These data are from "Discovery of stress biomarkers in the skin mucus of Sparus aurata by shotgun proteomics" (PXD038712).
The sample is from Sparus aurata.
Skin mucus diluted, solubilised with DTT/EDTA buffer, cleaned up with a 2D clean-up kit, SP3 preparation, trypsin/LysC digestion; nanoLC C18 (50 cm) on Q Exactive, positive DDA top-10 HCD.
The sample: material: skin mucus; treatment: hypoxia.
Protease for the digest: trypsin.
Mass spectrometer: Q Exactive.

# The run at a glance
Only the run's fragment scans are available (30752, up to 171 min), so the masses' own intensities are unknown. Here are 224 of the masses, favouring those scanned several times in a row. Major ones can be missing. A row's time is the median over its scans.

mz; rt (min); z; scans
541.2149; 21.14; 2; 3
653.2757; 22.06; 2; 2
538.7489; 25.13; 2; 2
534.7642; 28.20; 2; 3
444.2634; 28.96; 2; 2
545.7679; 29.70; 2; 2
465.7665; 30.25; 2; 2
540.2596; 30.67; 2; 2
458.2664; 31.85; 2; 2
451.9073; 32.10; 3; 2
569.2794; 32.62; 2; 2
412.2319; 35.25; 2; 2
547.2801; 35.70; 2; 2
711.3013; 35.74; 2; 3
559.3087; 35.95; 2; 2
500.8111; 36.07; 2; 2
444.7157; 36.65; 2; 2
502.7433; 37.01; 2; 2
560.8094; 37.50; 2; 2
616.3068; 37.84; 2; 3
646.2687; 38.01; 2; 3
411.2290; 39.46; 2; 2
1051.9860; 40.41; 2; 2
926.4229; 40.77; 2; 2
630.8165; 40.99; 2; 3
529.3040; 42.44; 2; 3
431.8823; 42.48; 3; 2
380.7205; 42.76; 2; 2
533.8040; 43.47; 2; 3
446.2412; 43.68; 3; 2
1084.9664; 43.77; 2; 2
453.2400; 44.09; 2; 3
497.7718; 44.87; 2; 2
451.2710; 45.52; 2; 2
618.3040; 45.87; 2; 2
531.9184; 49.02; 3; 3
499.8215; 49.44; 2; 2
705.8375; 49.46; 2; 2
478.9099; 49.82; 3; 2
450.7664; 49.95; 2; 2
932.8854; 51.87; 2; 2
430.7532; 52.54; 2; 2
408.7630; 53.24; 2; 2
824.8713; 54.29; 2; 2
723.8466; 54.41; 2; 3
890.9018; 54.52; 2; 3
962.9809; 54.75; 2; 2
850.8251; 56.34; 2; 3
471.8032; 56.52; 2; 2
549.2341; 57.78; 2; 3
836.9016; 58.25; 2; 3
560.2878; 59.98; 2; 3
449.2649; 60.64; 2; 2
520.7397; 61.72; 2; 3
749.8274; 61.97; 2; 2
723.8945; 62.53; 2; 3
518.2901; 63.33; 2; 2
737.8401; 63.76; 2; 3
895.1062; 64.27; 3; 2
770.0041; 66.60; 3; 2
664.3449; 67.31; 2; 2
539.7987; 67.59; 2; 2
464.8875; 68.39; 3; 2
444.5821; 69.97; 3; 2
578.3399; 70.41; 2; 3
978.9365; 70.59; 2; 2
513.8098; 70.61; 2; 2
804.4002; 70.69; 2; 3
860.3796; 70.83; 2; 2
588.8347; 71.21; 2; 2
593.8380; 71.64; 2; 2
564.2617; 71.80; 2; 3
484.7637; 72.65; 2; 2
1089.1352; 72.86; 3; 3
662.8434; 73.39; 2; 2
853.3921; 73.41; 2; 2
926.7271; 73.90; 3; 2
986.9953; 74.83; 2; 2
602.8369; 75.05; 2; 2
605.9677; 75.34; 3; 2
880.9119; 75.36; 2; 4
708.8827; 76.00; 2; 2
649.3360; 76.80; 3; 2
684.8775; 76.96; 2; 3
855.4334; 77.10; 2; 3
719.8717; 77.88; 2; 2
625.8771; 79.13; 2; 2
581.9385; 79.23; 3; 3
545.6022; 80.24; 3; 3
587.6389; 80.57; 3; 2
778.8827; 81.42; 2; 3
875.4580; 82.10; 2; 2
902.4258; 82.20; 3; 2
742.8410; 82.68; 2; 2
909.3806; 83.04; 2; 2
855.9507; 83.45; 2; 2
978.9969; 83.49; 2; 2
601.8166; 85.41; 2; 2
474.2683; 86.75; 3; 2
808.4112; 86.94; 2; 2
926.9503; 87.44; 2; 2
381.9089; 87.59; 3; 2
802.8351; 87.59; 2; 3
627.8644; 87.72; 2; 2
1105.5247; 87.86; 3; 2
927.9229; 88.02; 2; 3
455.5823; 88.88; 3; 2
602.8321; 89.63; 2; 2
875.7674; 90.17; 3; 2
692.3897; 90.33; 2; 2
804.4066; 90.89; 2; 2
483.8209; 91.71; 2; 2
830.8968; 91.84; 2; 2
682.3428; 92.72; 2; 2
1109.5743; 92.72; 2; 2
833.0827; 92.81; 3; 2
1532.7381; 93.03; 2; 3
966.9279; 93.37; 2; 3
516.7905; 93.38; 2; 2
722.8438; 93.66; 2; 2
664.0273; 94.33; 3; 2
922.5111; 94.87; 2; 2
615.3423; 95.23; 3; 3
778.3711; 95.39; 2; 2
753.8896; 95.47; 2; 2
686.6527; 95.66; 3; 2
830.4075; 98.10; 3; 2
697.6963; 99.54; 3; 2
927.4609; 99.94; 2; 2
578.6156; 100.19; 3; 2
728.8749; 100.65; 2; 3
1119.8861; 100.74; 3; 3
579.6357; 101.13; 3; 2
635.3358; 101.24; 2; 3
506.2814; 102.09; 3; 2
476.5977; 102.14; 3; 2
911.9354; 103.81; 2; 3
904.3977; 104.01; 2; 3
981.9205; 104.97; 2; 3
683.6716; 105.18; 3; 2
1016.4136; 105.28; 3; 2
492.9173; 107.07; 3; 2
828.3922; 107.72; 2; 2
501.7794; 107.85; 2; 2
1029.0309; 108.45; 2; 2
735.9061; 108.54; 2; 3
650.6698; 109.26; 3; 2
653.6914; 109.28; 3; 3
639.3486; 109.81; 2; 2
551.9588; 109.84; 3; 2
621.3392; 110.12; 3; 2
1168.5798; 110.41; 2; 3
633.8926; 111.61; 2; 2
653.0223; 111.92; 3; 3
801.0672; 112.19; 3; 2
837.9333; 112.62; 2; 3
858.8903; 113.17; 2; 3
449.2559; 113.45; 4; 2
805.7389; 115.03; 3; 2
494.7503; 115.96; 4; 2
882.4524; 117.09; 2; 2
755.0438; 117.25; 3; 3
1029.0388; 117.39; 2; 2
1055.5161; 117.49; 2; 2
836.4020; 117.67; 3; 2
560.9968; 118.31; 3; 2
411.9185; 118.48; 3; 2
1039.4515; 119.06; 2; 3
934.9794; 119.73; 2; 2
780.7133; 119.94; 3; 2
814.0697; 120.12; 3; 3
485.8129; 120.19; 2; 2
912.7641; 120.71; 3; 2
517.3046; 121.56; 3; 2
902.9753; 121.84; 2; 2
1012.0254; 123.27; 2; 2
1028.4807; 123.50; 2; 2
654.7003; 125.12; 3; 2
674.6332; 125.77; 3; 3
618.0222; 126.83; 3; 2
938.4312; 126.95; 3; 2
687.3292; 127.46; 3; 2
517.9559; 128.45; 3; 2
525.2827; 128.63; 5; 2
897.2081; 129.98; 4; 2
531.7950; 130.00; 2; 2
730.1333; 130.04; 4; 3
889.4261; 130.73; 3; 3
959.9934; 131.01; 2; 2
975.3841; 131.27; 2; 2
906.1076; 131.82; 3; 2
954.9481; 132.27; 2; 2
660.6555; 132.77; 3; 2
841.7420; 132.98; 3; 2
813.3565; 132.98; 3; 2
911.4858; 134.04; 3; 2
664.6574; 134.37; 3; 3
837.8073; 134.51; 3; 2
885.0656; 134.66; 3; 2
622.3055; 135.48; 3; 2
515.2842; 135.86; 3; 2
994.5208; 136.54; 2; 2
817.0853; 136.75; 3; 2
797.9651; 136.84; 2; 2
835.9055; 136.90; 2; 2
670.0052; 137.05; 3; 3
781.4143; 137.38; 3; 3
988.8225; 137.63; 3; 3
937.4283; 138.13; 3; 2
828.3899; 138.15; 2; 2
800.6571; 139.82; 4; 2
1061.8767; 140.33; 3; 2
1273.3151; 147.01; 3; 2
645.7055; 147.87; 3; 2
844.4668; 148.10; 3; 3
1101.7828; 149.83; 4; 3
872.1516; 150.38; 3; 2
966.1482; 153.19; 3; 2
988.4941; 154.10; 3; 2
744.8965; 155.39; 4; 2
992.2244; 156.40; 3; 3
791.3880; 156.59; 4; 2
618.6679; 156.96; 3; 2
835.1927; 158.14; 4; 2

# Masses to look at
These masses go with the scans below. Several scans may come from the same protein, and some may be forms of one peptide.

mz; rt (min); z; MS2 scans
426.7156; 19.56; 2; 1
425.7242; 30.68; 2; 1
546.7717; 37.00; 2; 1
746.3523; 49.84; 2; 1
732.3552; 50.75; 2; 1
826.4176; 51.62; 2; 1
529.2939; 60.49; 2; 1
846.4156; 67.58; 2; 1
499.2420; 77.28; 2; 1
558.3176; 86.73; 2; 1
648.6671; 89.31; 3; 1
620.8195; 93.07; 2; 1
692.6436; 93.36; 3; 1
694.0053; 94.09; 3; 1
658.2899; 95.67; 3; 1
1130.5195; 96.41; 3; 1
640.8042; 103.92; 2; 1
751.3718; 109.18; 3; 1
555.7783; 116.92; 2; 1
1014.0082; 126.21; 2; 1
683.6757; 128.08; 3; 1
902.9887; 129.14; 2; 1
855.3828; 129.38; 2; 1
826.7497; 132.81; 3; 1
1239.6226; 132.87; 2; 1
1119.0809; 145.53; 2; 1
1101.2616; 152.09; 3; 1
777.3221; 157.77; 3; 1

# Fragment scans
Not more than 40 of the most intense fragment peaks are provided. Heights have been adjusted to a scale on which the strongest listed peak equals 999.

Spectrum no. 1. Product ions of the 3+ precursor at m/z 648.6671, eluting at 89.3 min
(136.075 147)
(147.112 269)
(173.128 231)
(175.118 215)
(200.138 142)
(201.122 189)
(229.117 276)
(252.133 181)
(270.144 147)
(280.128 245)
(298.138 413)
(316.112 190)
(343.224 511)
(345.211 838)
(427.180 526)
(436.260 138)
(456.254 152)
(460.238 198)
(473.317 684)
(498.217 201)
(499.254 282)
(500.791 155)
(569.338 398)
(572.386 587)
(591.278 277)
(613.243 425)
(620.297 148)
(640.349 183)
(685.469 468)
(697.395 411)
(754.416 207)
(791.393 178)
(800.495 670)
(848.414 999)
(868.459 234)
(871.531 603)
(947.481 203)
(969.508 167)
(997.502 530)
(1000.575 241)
Interpretation: IRDALQGNEVGSIMDPTK
Estimated confidence: confident, 99%
Next best: n/a
Source protein: Vitellogenin domain-containing protein (apobb.1, A0A671W5I3)
Fragment ions: 147.112 = y1+; 345.211 = y3+; 460.238 = y4+; 591.278 = y5+; 791.393 = y7+; 848.414 = y8+; 947.481 = y9+; 456.254 = b4+; 569.338 = b5+; 697.395 = b6+; 754.416 = b7+; 868.459 = b8+; 997.502 = b9+; 499.254 = b9++; 969.508 = a9+

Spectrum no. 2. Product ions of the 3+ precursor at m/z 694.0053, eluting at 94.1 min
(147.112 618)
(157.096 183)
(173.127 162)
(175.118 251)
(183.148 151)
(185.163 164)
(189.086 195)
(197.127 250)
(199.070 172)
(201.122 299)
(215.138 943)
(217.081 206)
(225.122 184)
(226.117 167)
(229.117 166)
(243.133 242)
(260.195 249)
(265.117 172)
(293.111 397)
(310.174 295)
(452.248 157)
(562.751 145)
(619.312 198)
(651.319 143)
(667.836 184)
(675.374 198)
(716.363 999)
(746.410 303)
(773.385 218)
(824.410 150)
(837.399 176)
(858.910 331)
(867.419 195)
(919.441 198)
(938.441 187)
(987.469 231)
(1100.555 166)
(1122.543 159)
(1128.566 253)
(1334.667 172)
Interpretation: ELYENPPHLYAVSDAAYK
Estimated confidence: confident, 99%
Next best: n/a
Source protein: Myosin IG (MYO1G, A0A671U6V0)
Fragment ions: 147.112 = y1+; 310.174 = y2+; 452.248 = y4+; 824.410 = y8+; 987.469 = y9+; 1100.555 = y10+; 619.312 = y11++; 1334.667 = y12+; 667.836 = y12++; 716.363 = y13++; 773.385 = y14++; 919.441 = y16++; 243.133 = b2+; 225.122 = b2-H2O+; 215.138 = a2+; 265.117 = internal YE-CO; 293.111 = internal YE

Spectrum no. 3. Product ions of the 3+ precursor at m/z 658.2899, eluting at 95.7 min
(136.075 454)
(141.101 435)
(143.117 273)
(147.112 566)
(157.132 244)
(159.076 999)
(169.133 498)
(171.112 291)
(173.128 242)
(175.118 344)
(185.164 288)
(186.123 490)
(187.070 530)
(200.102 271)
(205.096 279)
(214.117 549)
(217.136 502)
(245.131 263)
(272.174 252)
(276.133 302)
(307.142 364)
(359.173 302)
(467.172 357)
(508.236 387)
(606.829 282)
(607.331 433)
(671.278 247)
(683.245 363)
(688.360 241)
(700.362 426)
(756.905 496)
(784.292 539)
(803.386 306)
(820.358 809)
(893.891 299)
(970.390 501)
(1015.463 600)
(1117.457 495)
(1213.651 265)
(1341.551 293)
Interpretation: DAFGAAVSHFSVTSEC[+57.0215]C[+57.0215]K
Estimated confidence: confident, 99%
Next best: n/a
Source protein: GTPase IMAP family member 9-like (LOC115594838, A0A671TQK0)
Fragment ions: 147.112 = y1+; 307.142 = y2+; 467.172 = y3+; 683.245 = y5+; 784.292 = y6+; 970.390 = y8+; 1117.457 = y9+; 1341.551 = y11+; 671.278 = y11++; 820.358 = y15++; 893.891 = y16++; 187.070 = b2+; 159.076 = a2+; 200.102 = internal GAA; 276.133 = internal AFG

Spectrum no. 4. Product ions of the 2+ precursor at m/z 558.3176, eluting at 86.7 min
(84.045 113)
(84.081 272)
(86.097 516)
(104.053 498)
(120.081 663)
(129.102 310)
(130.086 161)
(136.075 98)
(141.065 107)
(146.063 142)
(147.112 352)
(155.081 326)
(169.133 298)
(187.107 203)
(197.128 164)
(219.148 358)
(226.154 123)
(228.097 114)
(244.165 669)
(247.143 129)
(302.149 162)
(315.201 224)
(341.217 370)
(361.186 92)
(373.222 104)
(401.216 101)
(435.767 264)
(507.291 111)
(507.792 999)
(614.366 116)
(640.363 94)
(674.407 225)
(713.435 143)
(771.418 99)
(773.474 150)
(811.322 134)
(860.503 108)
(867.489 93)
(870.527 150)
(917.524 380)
Interpretation: GTSPVDILSVK
Estimated confidence: probable, 90%
Next best: n/a
Source protein: Vitellogenin domain-containing protein (apobb.1, A0A671W5I3)
Fragment ions: 147.112 = y1+; 674.407 = y6+; 773.474 = y7+; 870.527 = y8+; 435.767 = y8++; 129.102 = y1-H2O+; 130.086 = y1-NH3+; 315.201 = y3-H2O+; 141.065 = b2-H2O+; 228.097 = b3-H2O+; 84.081 = imm(K-NH3); 86.097 = imm(L/I)

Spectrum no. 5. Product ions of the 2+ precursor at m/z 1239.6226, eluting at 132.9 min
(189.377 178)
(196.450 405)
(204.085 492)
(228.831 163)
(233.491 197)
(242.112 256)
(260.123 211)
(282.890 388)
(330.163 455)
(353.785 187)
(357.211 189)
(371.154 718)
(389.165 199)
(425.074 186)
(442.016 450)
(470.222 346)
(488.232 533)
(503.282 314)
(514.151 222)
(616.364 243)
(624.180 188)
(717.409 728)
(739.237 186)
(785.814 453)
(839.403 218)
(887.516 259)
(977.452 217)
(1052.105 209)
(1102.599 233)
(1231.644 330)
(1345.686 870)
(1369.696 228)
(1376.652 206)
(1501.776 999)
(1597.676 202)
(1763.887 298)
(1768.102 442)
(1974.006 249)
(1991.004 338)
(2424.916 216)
Interpretation: SATEVLDNFGVNENTGLTLEQVK
Estimated confidence: confident, 99%
Next best: n/a
Source protein: Calcium-transporting ATPase (ATP2A3, A0A671TVP8)
Fragment ions: 503.282 = y4+; 616.364 = y5+; 717.409 = y6+; 887.516 = y8+; 1102.599 = y10+; 1231.644 = y11+; 1345.686 = y12+; 1501.776 = y14+; 1991.004 = y18+; 260.123 = b3+; 389.165 = b4+; 488.232 = b5+; 977.452 = b9+; 357.211 = y3-NH3+; 242.112 = b3-H2O+; 371.154 = b4-H2O+; 470.222 = b5-H2O+; 330.163 = internal TEV

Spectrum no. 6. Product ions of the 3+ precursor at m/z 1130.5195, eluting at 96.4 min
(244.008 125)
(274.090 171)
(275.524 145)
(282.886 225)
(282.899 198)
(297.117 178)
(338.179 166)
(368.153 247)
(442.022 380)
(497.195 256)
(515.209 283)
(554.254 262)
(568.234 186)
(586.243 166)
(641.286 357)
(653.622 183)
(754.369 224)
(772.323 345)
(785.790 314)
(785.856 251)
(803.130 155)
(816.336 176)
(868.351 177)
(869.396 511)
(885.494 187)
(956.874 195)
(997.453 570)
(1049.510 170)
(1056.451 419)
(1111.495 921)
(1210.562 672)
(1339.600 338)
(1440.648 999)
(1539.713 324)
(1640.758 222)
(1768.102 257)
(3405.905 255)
Interpretation: EGGAAEAGQDAVESSTTSTTVTEVNGADLSSEYR
Estimated confidence: probable, 90%
Next best: n/a
Source protein: Uncharacterized LOC115578787 (LOC115578787, A0A671VS94)
Fragment ions: 338.179 = y2+; 554.254 = y4+; 641.286 = y5+; 754.369 = y6+; 869.396 = y7+; 997.453 = y9+; 1111.495 = y10+; 1210.562 = y11+; 1339.600 = y12+; 1440.648 = y13+; 1539.713 = y14+; 1640.758 = y15+; 515.209 = b6+; 586.243 = b7+; 1056.451 = b12+; 297.117 = b4-H2O+; 368.153 = b5-H2O+; 497.195 = b6-H2O+; 568.234 = b7-H2O+

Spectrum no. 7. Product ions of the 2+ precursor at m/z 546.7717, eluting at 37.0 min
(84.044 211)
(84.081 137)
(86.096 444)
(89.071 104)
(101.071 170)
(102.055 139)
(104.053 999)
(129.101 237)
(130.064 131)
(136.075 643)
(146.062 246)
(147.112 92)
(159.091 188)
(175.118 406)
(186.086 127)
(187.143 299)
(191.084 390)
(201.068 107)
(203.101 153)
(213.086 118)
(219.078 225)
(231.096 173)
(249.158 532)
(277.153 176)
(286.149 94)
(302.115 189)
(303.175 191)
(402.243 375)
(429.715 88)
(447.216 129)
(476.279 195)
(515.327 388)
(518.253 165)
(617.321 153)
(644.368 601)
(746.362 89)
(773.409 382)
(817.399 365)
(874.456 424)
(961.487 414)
Interpretation: MSTEEIVQR
Estimated confidence: confident, 99%
Next best: n/a
Source protein: Proteasome 26S subunit, ATPase 3 (PSMC3, A0A671U207)
Fragment ions: 175.118 = y1+; 303.175 = y2+; 402.243 = y3+; 515.327 = y4+; 644.368 = y5+; 773.409 = y6+; 874.456 = y7+; 961.487 = y8+; 219.078 = b2+; 286.149 = y2-NH3+; 201.068 = b2-H2O+; 302.115 = b3-H2O+; 191.084 = a2+; 203.101 = internal TE-CO; 213.086 = internal TE-H2O; 231.096 = internal TE; 84.044 = imm(E-H2O); 86.096 = imm(L/I); 101.071 = imm(Q); 102.055 = imm(E); 104.053 = imm(M)

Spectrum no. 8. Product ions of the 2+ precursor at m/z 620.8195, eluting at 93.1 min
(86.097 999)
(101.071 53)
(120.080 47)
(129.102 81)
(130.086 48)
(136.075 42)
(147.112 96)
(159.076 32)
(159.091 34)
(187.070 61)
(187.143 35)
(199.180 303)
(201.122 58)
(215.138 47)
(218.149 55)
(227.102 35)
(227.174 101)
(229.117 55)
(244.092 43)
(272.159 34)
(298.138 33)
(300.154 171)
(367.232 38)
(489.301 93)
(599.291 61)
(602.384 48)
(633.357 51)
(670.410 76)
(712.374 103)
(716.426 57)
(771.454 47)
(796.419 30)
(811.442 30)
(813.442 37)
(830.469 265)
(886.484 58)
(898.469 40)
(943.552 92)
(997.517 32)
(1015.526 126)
Interpretation: LDNSVIFGGYR
Estimated confidence: confident, 99%
Next best: n/a
Source protein: Uncharacterized LOC115578787 (LOC115578787, A0A671VS94)
Fragment ions: 599.291 = y5+; 712.374 = y6+; 811.442 = y7+; 898.469 = y8+; 229.117 = b2+; 201.122 = a2+; 86.097 = imm(L/I); 120.080 = imm(F); 136.075 = imm(Y)

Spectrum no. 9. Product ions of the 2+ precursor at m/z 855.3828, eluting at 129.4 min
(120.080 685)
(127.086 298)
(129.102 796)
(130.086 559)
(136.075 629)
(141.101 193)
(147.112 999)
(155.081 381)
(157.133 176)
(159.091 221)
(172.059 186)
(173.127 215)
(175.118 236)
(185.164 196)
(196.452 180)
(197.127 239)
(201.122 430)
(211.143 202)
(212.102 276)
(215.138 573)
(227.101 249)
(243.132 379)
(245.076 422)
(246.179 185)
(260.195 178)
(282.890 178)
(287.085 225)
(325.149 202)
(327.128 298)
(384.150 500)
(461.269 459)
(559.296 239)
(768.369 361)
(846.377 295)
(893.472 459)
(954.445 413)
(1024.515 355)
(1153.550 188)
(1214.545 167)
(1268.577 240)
Interpretation: GTGPEDEMSTMLNSIK
Estimated confidence: probable, 90%
Next best: n/a
Source protein: Connector enhancer of kinase suppressor of Ras 1 (cnksr1, A0A671VAN0)
Fragment ions: 147.112 = y1+; 260.195 = y2+; 461.269 = y4+; 893.472 = y8+; 1024.515 = y9+; 1153.550 = y10+; 1268.577 = y11+; 129.102 = y1-H2O+; 130.086 = y1-NH3+; 846.377 = p-H2O++

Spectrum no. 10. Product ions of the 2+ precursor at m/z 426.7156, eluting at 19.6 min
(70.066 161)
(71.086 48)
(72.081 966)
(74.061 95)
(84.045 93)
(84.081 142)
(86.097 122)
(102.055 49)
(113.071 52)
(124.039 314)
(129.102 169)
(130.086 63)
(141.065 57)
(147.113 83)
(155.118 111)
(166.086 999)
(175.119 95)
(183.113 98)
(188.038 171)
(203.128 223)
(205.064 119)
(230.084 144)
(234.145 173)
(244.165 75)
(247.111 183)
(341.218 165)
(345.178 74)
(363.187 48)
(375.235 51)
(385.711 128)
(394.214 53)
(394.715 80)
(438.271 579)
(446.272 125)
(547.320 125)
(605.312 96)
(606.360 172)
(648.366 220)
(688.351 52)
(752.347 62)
Interpretation: GM[+15.9949]TTALSR
Estimated confidence: probable, 90%
Next best: n/a
Source protein: Connector enhancer of kinase suppressor of Ras 1 (cnksr1, A0A671VAN0)
Fragment ions: 175.119 = y1+; 375.235 = y3+; 446.272 = y4+; 547.320 = y5+; 648.366 = y6+; 205.064 = b2+; 141.065 = b2-CH4SO+; 394.715 = p-CH4SO++; 74.061 = imm(T); 86.097 = imm(L/I)

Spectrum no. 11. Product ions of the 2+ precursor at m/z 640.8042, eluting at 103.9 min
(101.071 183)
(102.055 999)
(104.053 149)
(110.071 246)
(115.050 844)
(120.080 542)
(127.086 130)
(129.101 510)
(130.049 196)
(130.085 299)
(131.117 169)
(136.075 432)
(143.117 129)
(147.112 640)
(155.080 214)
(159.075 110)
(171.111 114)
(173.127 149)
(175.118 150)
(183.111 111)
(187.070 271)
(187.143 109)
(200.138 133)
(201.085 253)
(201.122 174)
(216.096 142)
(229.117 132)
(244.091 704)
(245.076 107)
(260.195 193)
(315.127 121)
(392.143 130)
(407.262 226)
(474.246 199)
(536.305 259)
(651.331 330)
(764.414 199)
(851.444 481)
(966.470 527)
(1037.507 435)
Interpretation: GGEADSLDEFLK
Estimated confidence: confident, 99%
Next best: n/a
Source protein: RAD21 cohesin complex component a (RAD21, A0A671X6B4)
Fragment ions: 147.112 = y1+; 260.195 = y2+; 407.262 = y3+; 536.305 = y4+; 651.331 = y5+; 764.414 = y6+; 851.444 = y7+; 966.470 = y8+; 1037.507 = y9+; 115.050 = b2+; 244.091 = b3+; 315.127 = b4+; 129.101 = y1-H2O+; 130.085 = y1-NH3+; 216.096 = a3+; 159.075 = internal GE-CO; 173.127 = internal SL-CO; 183.111 = internal SL-H2O; 187.070 = internal GE; 201.085 = internal EA; 201.122 = internal SL; 229.117 = internal LD; 245.076 = internal DE; 392.143 = internal DEF; 102.055 = imm(E); 120.080 = imm(F)

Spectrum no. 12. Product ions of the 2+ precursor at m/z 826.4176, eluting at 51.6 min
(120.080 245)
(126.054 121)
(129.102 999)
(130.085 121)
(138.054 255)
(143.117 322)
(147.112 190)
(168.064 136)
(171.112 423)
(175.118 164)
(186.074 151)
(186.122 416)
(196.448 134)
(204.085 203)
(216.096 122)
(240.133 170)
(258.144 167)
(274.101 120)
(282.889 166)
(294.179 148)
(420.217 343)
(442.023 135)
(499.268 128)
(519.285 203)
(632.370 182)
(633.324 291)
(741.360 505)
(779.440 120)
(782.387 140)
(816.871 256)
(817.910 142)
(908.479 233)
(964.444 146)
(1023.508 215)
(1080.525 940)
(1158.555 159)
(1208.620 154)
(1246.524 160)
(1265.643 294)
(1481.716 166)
Interpretation: AVSEGKGDEFLVGTSR
Estimated confidence: confident, 99%
Next best: n/a
Source protein: Echinoderm microtubule-associated protein-like 4 (LOC115597163, A0A671XS99)
Fragment ions: 175.118 = y1+; 420.217 = y4+; 519.285 = y5+; 632.370 = y6+; 779.440 = y7+; 908.479 = y8+; 1023.508 = y9+; 1080.525 = y10+; 1208.620 = y11+; 1265.643 = y12+; 633.324 = y12++; 1481.716 = y14+; 741.360 = y14++; 171.112 = b2+; 258.144 = b3+; 782.387 = y15-NH3++; 240.133 = b3-H2O+; 143.117 = a2+; 186.122 = internal GK; 274.101 = internal SEG; 120.080 = imm(F)

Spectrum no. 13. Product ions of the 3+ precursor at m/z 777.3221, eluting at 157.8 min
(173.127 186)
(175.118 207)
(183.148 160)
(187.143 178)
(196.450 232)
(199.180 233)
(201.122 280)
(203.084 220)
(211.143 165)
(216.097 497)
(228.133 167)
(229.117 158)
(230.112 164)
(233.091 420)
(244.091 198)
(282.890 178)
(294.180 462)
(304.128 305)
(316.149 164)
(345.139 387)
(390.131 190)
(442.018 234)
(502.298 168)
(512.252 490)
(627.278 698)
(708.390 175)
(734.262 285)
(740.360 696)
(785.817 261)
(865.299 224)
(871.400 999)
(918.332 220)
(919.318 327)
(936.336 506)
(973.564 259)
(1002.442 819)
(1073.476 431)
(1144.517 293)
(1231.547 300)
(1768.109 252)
Interpretation: TNEMEEMAYSAAMMIDSMFK
Estimated confidence: confident, 99%
Next best: n/a
Source protein: Vitellogenin domain-containing protein (apobb.1, A0A671W5I3)
Fragment ions: 294.180 = y2+; 512.252 = y4+; 627.278 = y5+; 740.360 = y6+; 871.400 = y7+; 1002.442 = y8+; 1073.476 = y9+; 1144.517 = y10+; 1231.547 = y11+; 216.097 = b2+; 345.139 = b3+; 734.262 = b6+; 865.299 = b7+; 936.336 = b8+; 918.332 = b8-H2O+; 919.318 = b8-NH3+; 201.122 = internal ID-CO; 203.084 = internal MA; 229.117 = internal ID; 230.112 = internal SAA; 244.091 = internal NE; 316.149 = internal IDS; 390.131 = internal EME

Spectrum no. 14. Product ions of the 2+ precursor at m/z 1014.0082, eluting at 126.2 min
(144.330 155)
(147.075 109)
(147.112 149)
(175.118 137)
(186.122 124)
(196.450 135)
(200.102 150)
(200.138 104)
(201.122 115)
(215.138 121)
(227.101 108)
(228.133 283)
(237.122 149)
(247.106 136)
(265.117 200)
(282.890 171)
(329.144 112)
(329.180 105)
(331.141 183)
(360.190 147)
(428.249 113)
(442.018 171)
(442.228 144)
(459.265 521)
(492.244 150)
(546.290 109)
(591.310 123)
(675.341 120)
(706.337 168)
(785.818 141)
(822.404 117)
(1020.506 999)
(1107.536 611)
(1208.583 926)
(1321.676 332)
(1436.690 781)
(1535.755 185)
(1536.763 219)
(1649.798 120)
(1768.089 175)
Interpretation: YTLNVDITSPTFTDGNLR
Estimated confidence: confident, 99%
Next best: n/a
Source protein: Vitellogenin domain-containing protein (apobb.1, A0A671W5I3)
Fragment ions: 175.118 = y1+; 459.265 = y4+; 675.341 = y6+; 822.404 = y7+; 1020.506 = y9+; 1107.536 = y10+; 1208.583 = y11+; 1321.676 = y12+; 1436.690 = y13+; 1535.755 = y14+; 1649.798 = y15+; 265.117 = b2+; 492.244 = b4+; 591.310 = b5+; 706.337 = b6+; 247.106 = b2-H2O+; 360.190 = b3-H2O+; 237.122 = a2+; 200.138 = internal LN-CO; 215.138 = internal TL; 228.133 = internal LN; 329.144 = internal NVD; 329.180 = internal TLN; 428.249 = internal TLNV; 442.228 = internal LNVD; 1536.763 = y14+ isotope

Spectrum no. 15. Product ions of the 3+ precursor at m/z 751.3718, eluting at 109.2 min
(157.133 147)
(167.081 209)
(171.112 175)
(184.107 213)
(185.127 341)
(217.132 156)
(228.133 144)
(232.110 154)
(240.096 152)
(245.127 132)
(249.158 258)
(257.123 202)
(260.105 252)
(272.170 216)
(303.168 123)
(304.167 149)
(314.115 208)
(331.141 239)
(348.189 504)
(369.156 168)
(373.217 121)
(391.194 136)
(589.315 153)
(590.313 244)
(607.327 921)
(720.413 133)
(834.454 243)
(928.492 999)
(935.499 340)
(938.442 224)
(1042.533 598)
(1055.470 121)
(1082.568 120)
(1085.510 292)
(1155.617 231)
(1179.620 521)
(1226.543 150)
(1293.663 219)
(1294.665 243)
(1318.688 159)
Interpretation: QMAMQQQINPFTNLPHTPR
Estimated confidence: confident, 99%
Next best: n/a
Source protein: ATP-dependent RNA helicase DHX15 (DHX15, A0A671WD52)
Fragment ions: 272.170 = y2+; 373.217 = y3+; 607.327 = y5+; 304.167 = y5++; 720.413 = y6+; 834.454 = y7+; 935.499 = y8+; 1082.568 = y9+; 1179.620 = y10+; 590.313 = y10++; 1293.663 = y11+; 260.105 = b2+; 331.141 = b3+; 589.315 = y5-H2O+; 314.115 = b3-NH3+; 1055.470 = b9-H2O+; 232.110 = a2+; 217.132 = internal PF-CO; 228.133 = internal IN; 245.127 = internal PF; 257.123 = internal QQ; 1294.665 = y11+ isotope
Likely also present: IAYINPELALEEK, 2+, precursor 751.91. Ions: 185.127 = b2+; 348.189 = b3+; 928.492 = y8+; 1042.533 = y9+; 1155.617 = y10+; 1318.688 = y11+

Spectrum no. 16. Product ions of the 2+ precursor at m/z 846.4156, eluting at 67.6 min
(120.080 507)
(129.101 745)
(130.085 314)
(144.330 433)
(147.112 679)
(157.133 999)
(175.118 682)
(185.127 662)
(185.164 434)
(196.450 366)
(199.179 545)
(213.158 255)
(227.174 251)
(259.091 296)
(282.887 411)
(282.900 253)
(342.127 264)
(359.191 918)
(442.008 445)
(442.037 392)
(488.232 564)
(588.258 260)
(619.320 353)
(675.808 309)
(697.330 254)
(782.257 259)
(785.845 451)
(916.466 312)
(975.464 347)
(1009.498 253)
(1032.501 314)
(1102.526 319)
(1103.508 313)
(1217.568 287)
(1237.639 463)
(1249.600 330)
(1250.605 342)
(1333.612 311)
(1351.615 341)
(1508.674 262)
Interpretation: ALEEFADSIKNDPDK
Estimated confidence: probable, 90%
Next best: n/a
Source protein: Exocyst complex component 7 (EXOC7, A0A671XPM6)
Fragment ions: 147.112 = y1+; 359.191 = y3+; 588.258 = y5+; 916.466 = y8+; 1102.526 = y10+; 1249.600 = y11+; 185.127 = b2+; 1333.612 = b12+; 129.101 = y1-H2O+; 130.085 = y1-NH3+; 157.133 = a2+; 120.080 = imm(F); 1250.605 = y11+ isotope

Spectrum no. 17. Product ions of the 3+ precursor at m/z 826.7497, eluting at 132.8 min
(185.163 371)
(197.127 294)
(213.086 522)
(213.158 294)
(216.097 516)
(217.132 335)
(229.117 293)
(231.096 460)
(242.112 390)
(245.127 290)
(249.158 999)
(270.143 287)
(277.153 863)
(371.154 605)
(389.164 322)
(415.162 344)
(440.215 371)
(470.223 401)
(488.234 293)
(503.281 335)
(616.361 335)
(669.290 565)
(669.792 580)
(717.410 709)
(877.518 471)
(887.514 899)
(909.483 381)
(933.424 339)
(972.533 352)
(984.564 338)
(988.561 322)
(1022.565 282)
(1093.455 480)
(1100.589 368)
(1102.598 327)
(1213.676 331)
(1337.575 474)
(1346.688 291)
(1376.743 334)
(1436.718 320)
Same neutral mass as scan 5, at another charge and at about the same time. The peaks in common include scan 5's b4+, b5+, y4+, y5+, y6+, y8+ and y10+.
Interpretation: SATEVLDNFGVNENTGLTLEQVK
Estimated confidence: probable, 90%
Next best: n/a
Source protein: Calcium-transporting ATPase (ATP2A3, A0A671TVP8)
Fragment ions: 503.281 = y4+; 616.361 = y5+; 717.410 = y6+; 887.514 = y8+; 988.561 = y9+; 1102.598 = y10+; 389.164 = b4+; 488.234 = b5+; 242.112 = b3-H2O+; 371.154 = b4-H2O+; 470.223 = b5-H2O+

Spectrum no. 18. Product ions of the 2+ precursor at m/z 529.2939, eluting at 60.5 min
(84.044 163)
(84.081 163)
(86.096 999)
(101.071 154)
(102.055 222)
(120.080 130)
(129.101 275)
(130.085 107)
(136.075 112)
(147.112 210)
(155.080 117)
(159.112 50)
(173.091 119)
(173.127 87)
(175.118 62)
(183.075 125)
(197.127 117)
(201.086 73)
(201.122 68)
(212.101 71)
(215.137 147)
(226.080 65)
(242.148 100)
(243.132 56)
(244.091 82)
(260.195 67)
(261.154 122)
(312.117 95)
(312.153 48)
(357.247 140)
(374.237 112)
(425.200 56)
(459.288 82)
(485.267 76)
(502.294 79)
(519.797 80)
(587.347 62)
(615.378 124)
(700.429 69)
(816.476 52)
Interpretation: EAELLQINK
Estimated confidence: probable, 90%
Next best: n/a
Source protein: Connector enhancer of kinase suppressor of Ras 1 (cnksr1, A0A671VAN0)
Fragment ions: 147.112 = y1+; 261.154 = y2+; 374.237 = y3+; 502.294 = y4+; 615.378 = y5+; 201.086 = b2+; 129.101 = y1-H2O+; 130.085 = y1-NH3+; 485.267 = y4-NH3+; 183.075 = b2-H2O+; 312.117 = b3-H2O+; 425.200 = b4-H2O+; 102.055 = a1+; 173.091 = a2+; 215.137 = internal EL-CO; 242.148 = internal LQ; 243.132 = internal EL; 84.044 = imm(E-H2O); 84.081 = imm(K-NH3); 86.096 = imm(L/I); 101.071 = imm(Q)

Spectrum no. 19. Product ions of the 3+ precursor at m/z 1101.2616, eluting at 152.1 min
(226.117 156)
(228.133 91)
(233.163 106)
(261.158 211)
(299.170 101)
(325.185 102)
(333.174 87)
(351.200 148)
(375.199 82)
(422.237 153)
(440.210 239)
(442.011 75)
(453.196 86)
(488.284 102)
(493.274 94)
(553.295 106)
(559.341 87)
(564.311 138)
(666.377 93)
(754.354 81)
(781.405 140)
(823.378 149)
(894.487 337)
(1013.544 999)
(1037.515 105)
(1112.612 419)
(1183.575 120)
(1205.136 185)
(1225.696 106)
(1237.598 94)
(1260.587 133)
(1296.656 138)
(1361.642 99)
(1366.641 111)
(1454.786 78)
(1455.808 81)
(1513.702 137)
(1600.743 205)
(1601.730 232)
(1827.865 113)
Interpretation: LDLPQVDLPPEETSLSLTQLVPELDLLGEK
Estimated confidence: probable, 90%
Next best: n/a
Source protein: RAD21 cohesin complex component a (RAD21, A0A671X6B4)
Fragment ions: 333.174 = y3+; 559.341 = y5+; 1013.544 = y9+; 1112.612 = y10+; 1225.696 = y11+; 666.377 = b6+; 781.405 = b7+; 894.487 = b8+; 325.185 = internal PQV; 440.210 = internal PQVD; 453.196 = internal PPEE; 553.295 = internal PQVDL
Likely also present: LFIGGLSFETNEESLAAAFGK, 2+, precursor 1101.07. Ions: 261.158 = b2+; 351.200 = y3+; 422.237 = y4+; 488.284 = b5+; 493.274 = y5+; 564.311 = y6+; 1237.598 = y12+; 1366.641 = y13+; 1513.702 = y14+; 1600.743 = y15+; 1827.865 = y18+

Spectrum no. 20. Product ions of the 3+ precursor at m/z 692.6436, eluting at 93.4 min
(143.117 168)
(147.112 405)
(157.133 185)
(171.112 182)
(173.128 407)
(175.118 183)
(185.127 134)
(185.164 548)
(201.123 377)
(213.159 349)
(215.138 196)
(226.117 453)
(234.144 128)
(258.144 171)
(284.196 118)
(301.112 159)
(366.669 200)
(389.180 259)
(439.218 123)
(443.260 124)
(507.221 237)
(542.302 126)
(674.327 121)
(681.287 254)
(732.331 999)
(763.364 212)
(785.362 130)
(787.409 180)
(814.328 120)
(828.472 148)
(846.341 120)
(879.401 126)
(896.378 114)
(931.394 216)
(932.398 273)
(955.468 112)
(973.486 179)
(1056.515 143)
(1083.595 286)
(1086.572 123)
Interpretation: IAPQYYEMSNFPQC[+57.0215]EAK
Estimated confidence: probable, 90%
Next best: n/a
Source protein: ATP-dependent RNA helicase DHX15 (DHX15, A0A671WD52)
Fragment ions: 147.112 = y1+; 507.221 = y4+; 732.331 = y6+; 366.669 = y6++; 879.401 = y7+; 185.127 = b2+; 201.123 = y2-NH3+; 157.133 = a2+; 389.180 = internal PQY; 681.287 = internal PQYYE

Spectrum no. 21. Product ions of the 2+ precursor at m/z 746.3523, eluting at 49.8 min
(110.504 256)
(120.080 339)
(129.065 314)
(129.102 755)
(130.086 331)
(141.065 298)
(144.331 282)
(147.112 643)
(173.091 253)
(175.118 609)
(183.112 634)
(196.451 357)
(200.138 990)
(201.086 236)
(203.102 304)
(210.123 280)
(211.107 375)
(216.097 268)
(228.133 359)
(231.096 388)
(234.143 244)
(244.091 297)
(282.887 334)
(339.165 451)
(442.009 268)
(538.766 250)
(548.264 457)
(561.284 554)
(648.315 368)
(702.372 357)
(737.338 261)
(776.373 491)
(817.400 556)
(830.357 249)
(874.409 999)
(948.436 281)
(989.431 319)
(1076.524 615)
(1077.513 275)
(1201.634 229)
Interpretation: QVQFDPESPETSK
Estimated confidence: confident, 99%
Next best: n/a
Source protein: Mitogen-activated protein kinase kinase kinase 2 (MAP3K2, A0A671YV12)
Fragment ions: 147.112 = y1+; 234.143 = y2+; 561.284 = y5+; 648.315 = y6+; 874.409 = y8+; 989.431 = y9+; 228.133 = b2+; 129.102 = y1-H2O+; 130.086 = y1-NH3+; 210.123 = b2-H2O+; 211.107 = b2-NH3+; 339.165 = b3-NH3+; 200.138 = a2+; 737.338 = p-H2O++; 203.102 = internal ET-CO; 231.096 = internal ET; 120.080 = imm(F)

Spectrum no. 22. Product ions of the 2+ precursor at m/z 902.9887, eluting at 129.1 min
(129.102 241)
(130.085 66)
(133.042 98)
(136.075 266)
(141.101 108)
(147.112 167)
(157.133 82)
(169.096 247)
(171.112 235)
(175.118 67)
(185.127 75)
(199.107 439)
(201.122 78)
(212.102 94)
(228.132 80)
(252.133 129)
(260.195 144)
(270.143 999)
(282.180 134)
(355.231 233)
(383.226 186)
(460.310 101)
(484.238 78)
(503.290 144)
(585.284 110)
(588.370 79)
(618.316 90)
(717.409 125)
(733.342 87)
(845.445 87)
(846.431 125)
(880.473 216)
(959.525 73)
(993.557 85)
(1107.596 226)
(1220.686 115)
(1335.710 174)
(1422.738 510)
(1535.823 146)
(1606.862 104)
Interpretation: TPAISDLNLYEQTVLK
Estimated confidence: confident, 99%
Next best: n/a
Source protein: Vitellogenin domain-containing protein (apobb.1, A0A671W5I3)
Fragment ions: 147.112 = y1+; 260.195 = y2+; 460.310 = y4+; 588.370 = y5+; 717.409 = y6+; 880.473 = y7+; 993.557 = y8+; 1107.596 = y9+; 1220.686 = y10+; 1335.710 = y11+; 1422.738 = y12+; 1535.823 = y13+; 1606.862 = y14+; 199.107 = b2+; 270.143 = b3+; 383.226 = b4+; 585.284 = b6+; 129.102 = y1-H2O+; 130.085 = y1-NH3+; 252.133 = b3-H2O+; 171.112 = a2+; 355.231 = a4+; 141.101 = internal PA-CO; 157.133 = internal AI-CO; 169.096 = internal PA; 185.127 = internal AI; 201.122 = internal IS; 228.132 = internal LN; 282.180 = internal PAI; 484.238 = internal PAISD; 136.075 = imm(Y)

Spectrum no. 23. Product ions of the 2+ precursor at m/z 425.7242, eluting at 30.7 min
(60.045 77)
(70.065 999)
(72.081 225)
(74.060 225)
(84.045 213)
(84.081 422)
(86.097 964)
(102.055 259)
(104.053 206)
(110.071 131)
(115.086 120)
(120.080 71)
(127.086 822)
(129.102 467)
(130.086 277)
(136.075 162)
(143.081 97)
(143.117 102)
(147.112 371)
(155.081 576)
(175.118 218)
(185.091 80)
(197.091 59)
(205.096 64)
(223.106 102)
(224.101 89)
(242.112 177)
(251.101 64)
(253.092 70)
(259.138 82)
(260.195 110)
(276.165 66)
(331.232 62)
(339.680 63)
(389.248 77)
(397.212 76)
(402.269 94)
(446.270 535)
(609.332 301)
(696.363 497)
Interpretation: GPSYGLTR
Estimated confidence: confident, 99%
Next best: n/a
Source protein: Transgelin (TAGLN, A0A671X4V3)
Fragment ions: 175.118 = y1+; 276.165 = y2+; 389.248 = y3+; 446.270 = y4+; 609.332 = y5+; 696.363 = y6+; 397.212 = y7++; 155.081 = b2+; 242.112 = b3+; 259.138 = y2-NH3+; 339.680 = y6-H2O++; 224.101 = b3-H2O+; 127.086 = a2+; 185.091 = internal PS; 223.106 = internal SY-CO; 251.101 = internal SY; 60.045 = imm(S); 70.065 = imm(P); 74.060 = imm(T); 86.097 = imm(L/I); 136.075 = imm(Y)

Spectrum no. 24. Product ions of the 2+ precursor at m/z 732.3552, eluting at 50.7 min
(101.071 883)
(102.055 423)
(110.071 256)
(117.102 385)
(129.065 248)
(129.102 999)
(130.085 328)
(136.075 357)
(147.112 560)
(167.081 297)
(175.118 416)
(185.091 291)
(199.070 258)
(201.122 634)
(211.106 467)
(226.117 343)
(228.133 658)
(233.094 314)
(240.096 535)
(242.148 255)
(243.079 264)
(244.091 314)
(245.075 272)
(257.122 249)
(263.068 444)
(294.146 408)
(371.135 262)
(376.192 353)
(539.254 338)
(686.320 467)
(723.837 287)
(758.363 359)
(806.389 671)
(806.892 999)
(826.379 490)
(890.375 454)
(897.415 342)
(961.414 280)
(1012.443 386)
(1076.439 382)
Interpretation: VQQQEDELTVM[+15.9949]K
Estimated confidence: probable, 90%
Next best: n/a
Source protein: Echinoderm microtubule-associated protein-like 4 (LOC115597163, A0A671XS99)
Fragment ions: 147.112 = y1+; 294.146 = y2+; 228.133 = b2+; 129.102 = y1-H2O+; 130.085 = y1-NH3+; 376.192 = y3-NH3+; 211.106 = b2-NH3+; 723.837 = p-NH3++; 101.071 = imm(Q); 102.055 = imm(E)

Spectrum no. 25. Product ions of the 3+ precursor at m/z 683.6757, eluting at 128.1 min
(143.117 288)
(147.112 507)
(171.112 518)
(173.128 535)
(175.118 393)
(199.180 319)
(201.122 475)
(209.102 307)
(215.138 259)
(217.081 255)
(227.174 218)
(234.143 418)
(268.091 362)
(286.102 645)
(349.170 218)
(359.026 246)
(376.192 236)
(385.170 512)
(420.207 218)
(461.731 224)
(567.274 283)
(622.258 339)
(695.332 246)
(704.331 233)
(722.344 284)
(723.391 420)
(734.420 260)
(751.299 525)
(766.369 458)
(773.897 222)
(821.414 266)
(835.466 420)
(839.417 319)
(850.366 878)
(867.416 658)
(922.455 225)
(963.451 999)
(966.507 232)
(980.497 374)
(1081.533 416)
Interpretation: AHTLETSVTELTAQFADSK
Estimated confidence: confident, 99%
Next best: n/a
Source protein: Early endosome antigen 1 (EEA1, A0A671X967)
Fragment ions: 147.112 = y1+; 234.143 = y2+; 349.170 = y3+; 420.207 = y4+; 567.274 = y5+; 695.332 = y6+; 766.369 = y7+; 867.416 = y8+; 980.497 = y9+; 209.102 = b2+; 839.417 = b8+; 722.344 = b7-H2O+; 821.414 = b8-H2O+; 922.455 = b9-H2O+; 461.731 = b9-H2O++
Likely also present: VALDMTTLTIMR, 2+, precursor 682.87. Ions: 171.112 = b2+; 175.118 = y1+; 734.420 = y6+; 835.466 = y7+; 966.507 = y8+; 1081.533 = y9+

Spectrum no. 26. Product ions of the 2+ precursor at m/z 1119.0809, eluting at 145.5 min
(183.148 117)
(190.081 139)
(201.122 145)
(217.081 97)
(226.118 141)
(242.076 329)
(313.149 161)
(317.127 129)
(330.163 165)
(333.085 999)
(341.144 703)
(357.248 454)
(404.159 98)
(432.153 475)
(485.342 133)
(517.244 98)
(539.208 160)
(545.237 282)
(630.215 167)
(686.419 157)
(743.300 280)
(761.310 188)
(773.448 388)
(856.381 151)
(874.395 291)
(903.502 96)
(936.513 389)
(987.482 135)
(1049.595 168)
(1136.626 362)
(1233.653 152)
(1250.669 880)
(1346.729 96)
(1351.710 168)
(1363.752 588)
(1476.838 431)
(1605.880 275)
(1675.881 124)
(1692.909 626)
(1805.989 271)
Interpretation: DGC[+57.0215]VLSELINSLYSSNKPIK
Estimated confidence: confident, 99%
Next best: n/a
Source protein: Transgelin (TAGLN, A0A671X4V3)
Fragment ions: 357.248 = y3+; 485.342 = y4+; 686.419 = y6+; 773.448 = y7+; 936.513 = y8+; 1049.595 = y9+; 1136.626 = y10+; 1250.669 = y11+; 1363.752 = y12+; 1476.838 = y13+; 1605.880 = y14+; 1692.909 = y15+; 1805.989 = y16+; 903.502 = y16++; 333.085 = b3+; 432.153 = b4+; 545.237 = b5+; 761.310 = b7+; 874.395 = b8+; 987.482 = b9+; 1233.653 = y11-NH3+; 1346.729 = y12-NH3+; 1675.881 = y15-NH3+; 743.300 = b7-H2O+; 856.381 = b8-H2O+; 404.159 = a4+; 517.244 = a5+; 201.122 = internal LS; 217.081 = internal SE; 317.127 = internal GC[+57.0215]V; 330.163 = internal LSE

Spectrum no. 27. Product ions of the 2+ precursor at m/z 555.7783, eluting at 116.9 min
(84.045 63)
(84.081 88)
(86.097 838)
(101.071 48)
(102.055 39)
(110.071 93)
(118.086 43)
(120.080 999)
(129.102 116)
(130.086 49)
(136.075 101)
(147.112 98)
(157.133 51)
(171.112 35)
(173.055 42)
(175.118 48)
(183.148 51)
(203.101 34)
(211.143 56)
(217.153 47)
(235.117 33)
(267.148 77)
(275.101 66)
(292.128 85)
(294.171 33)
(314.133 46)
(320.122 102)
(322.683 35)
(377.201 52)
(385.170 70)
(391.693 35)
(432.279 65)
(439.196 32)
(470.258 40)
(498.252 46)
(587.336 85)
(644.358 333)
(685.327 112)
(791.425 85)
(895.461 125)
Interpretation: DGFFPDTALK
Estimated confidence: confident, 99%
Next best: n/a
Source protein: Vitellogenin domain-containing protein (apobb.1, A0A671W5I3) (or a close relative)
Fragment ions: 147.112 = y1+; 432.279 = y4+; 644.358 = y6+; 322.683 = y6++; 791.425 = y7+; 173.055 = b2+; 320.122 = b3+; 129.102 = y1-H2O+; 130.086 = y1-NH3+; 292.128 = a3+; 314.133 = internal PDT; 385.170 = internal PDTA; 498.252 = internal PDTAL; 84.081 = imm(K-NH3); 86.097 = imm(L/I); 120.080 = imm(F)

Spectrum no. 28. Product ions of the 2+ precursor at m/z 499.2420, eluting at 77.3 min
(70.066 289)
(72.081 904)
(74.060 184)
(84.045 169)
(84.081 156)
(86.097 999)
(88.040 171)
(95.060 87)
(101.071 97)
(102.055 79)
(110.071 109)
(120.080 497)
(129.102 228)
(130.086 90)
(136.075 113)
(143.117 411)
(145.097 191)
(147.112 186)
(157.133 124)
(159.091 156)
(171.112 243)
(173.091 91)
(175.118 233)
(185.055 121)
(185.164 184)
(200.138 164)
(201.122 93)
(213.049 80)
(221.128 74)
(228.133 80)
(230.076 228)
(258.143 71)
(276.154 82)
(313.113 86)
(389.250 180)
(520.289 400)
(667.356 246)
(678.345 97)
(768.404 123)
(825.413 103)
Interpretation: DNTFMTLR
Estimated confidence: confident, 99%
Next best: n/a
Source protein: Vitellogenin domain-containing protein (apobb.1, A0A671W5I3)
Fragment ions: 175.118 = y1+; 389.250 = y3+; 520.289 = y4+; 667.356 = y5+; 768.404 = y6+; 230.076 = b2+; 213.049 = b2-NH3+; 313.113 = b3-H2O+; 88.040 = a1+; 74.060 = imm(T); 86.097 = imm(L/I); 120.080 = imm(F)

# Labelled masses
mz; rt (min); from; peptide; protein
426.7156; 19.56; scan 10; GM[+15.9949]TTALSR; cnksr1
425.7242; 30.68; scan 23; GPSYGLTR; TAGLN
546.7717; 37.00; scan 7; MSTEEIVQR; PSMC3
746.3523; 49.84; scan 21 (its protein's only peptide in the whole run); QVQFDPESPETSK; MAP3K2 (rests on one peptide)
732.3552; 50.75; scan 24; VQQQEDELTVM[+15.9949]K; Echinoderm microtubule-associated protein-like 4 (A0A671XS99)
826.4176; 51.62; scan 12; AVSEGKGDEFLVGTSR; Echinoderm microtubule-associated protein-like 4 (A0A671XS99)
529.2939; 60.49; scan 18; EAELLQINK; cnksr1
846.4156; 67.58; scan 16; ALEEFADSIKNDPDK; EXOC7
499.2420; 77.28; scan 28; DNTFMTLR; apobb.1
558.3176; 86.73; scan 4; GTSPVDILSVK; apobb.1
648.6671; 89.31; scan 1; IRDALQGNEVGSIMDPTK; apobb.1
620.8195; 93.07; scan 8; LDNSVIFGGYR; Uncharacterized LOC115578787 (A0A671VS94)
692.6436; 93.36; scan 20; IAPQYYEMSNFPQC[+57.0215]EAK; DHX15
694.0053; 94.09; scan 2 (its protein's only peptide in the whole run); ELYENPPHLYAVSDAAYK; MYO1G (rests on one peptide)
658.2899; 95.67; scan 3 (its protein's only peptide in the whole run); DAFGAAVSHFSVTSEC[+57.0215]C[+57.0215]K; GTPase IMAP family member 9-like (A0A671TQK0) (rests on one peptide)
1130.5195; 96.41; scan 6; EGGAAEAGQDAVESSTTSTTVTEVNGADLSSEYR; Uncharacterized LOC115578787 (A0A671VS94)
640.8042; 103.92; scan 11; GGEADSLDEFLK; RAD21
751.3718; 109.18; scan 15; QMAMQQQINPFTNLPHTPR; DHX15
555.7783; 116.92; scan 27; DGFFPDTALK; apobb.1 (or a close relative)
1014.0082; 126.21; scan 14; YTLNVDITSPTFTDGNLR; apobb.1
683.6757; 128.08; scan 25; AHTLETSVTELTAQFADSK; EEA1
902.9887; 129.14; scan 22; TPAISDLNLYEQTVLK; apobb.1
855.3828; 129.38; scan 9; GTGPEDEMSTMLNSIK; cnksr1
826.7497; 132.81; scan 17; SATEVLDNFGVNENTGLTLEQVK; ATP2A3
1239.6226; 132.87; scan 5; SATEVLDNFGVNENTGLTLEQVK; ATP2A3
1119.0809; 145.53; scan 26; DGC[+57.0215]VLSELINSLYSSNKPIK; TAGLN
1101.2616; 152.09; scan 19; LDLPQVDLPPEETSLSLTQLVPELDLLGEK; RAD21
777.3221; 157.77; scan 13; TNEMEEMAYSAAMMIDSMFK; apobb.1

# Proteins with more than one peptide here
- Scans 1, 4, 13, 14, 22, 27 and 28: 7 peptides of Vitellogenin domain-containing protein (apobb.1, A0A671W5I3). These scans cover residues 454-461, 586-603, 665-674, 750-769, 1313-1323, 2933-2948 and 3377-3394 of its 3765 residues. 1 of the peptides could also come from a close relative.
- Scans 6 and 8: 2 peptides of Uncharacterized LOC115578787 (LOC115578787, A0A671VS94). These scans cover residues 1172-1205 and 1560-1570 of its 2486 residues.
- Scans 9, 10 and 18: 3 peptides of Connector enhancer of kinase suppressor of Ras 1 (cnksr1, A0A671VAN0). These scans cover residues 464-471, 644-659 and 708-716 of its 852 residues.
- Scans 11 and 19: 2 peptides of RAD21 cohesin complex component a (RAD21, A0A671X6B4). These scans cover residues 405-416 and 507-536 of its 639 residues.
- Scans 12 and 24: 2 peptides of Echinoderm microtubule-associated protein-like 4 (LOC115597163, A0A671XS99). These scans cover residues 31-42 and 579-594 of its 997 residues.
- Scans 15 and 20: 2 peptides of ATP-dependent RNA helicase DHX15 (DHX15, A0A671WD52). These scans cover residues 75-93 and 728-744 of its 762 residues.
- Scans 23 and 26: 2 peptides of Transgelin (TAGLN, A0A671X4V3). These scans cover residues 15-22 and 68-87 of its 212 residues.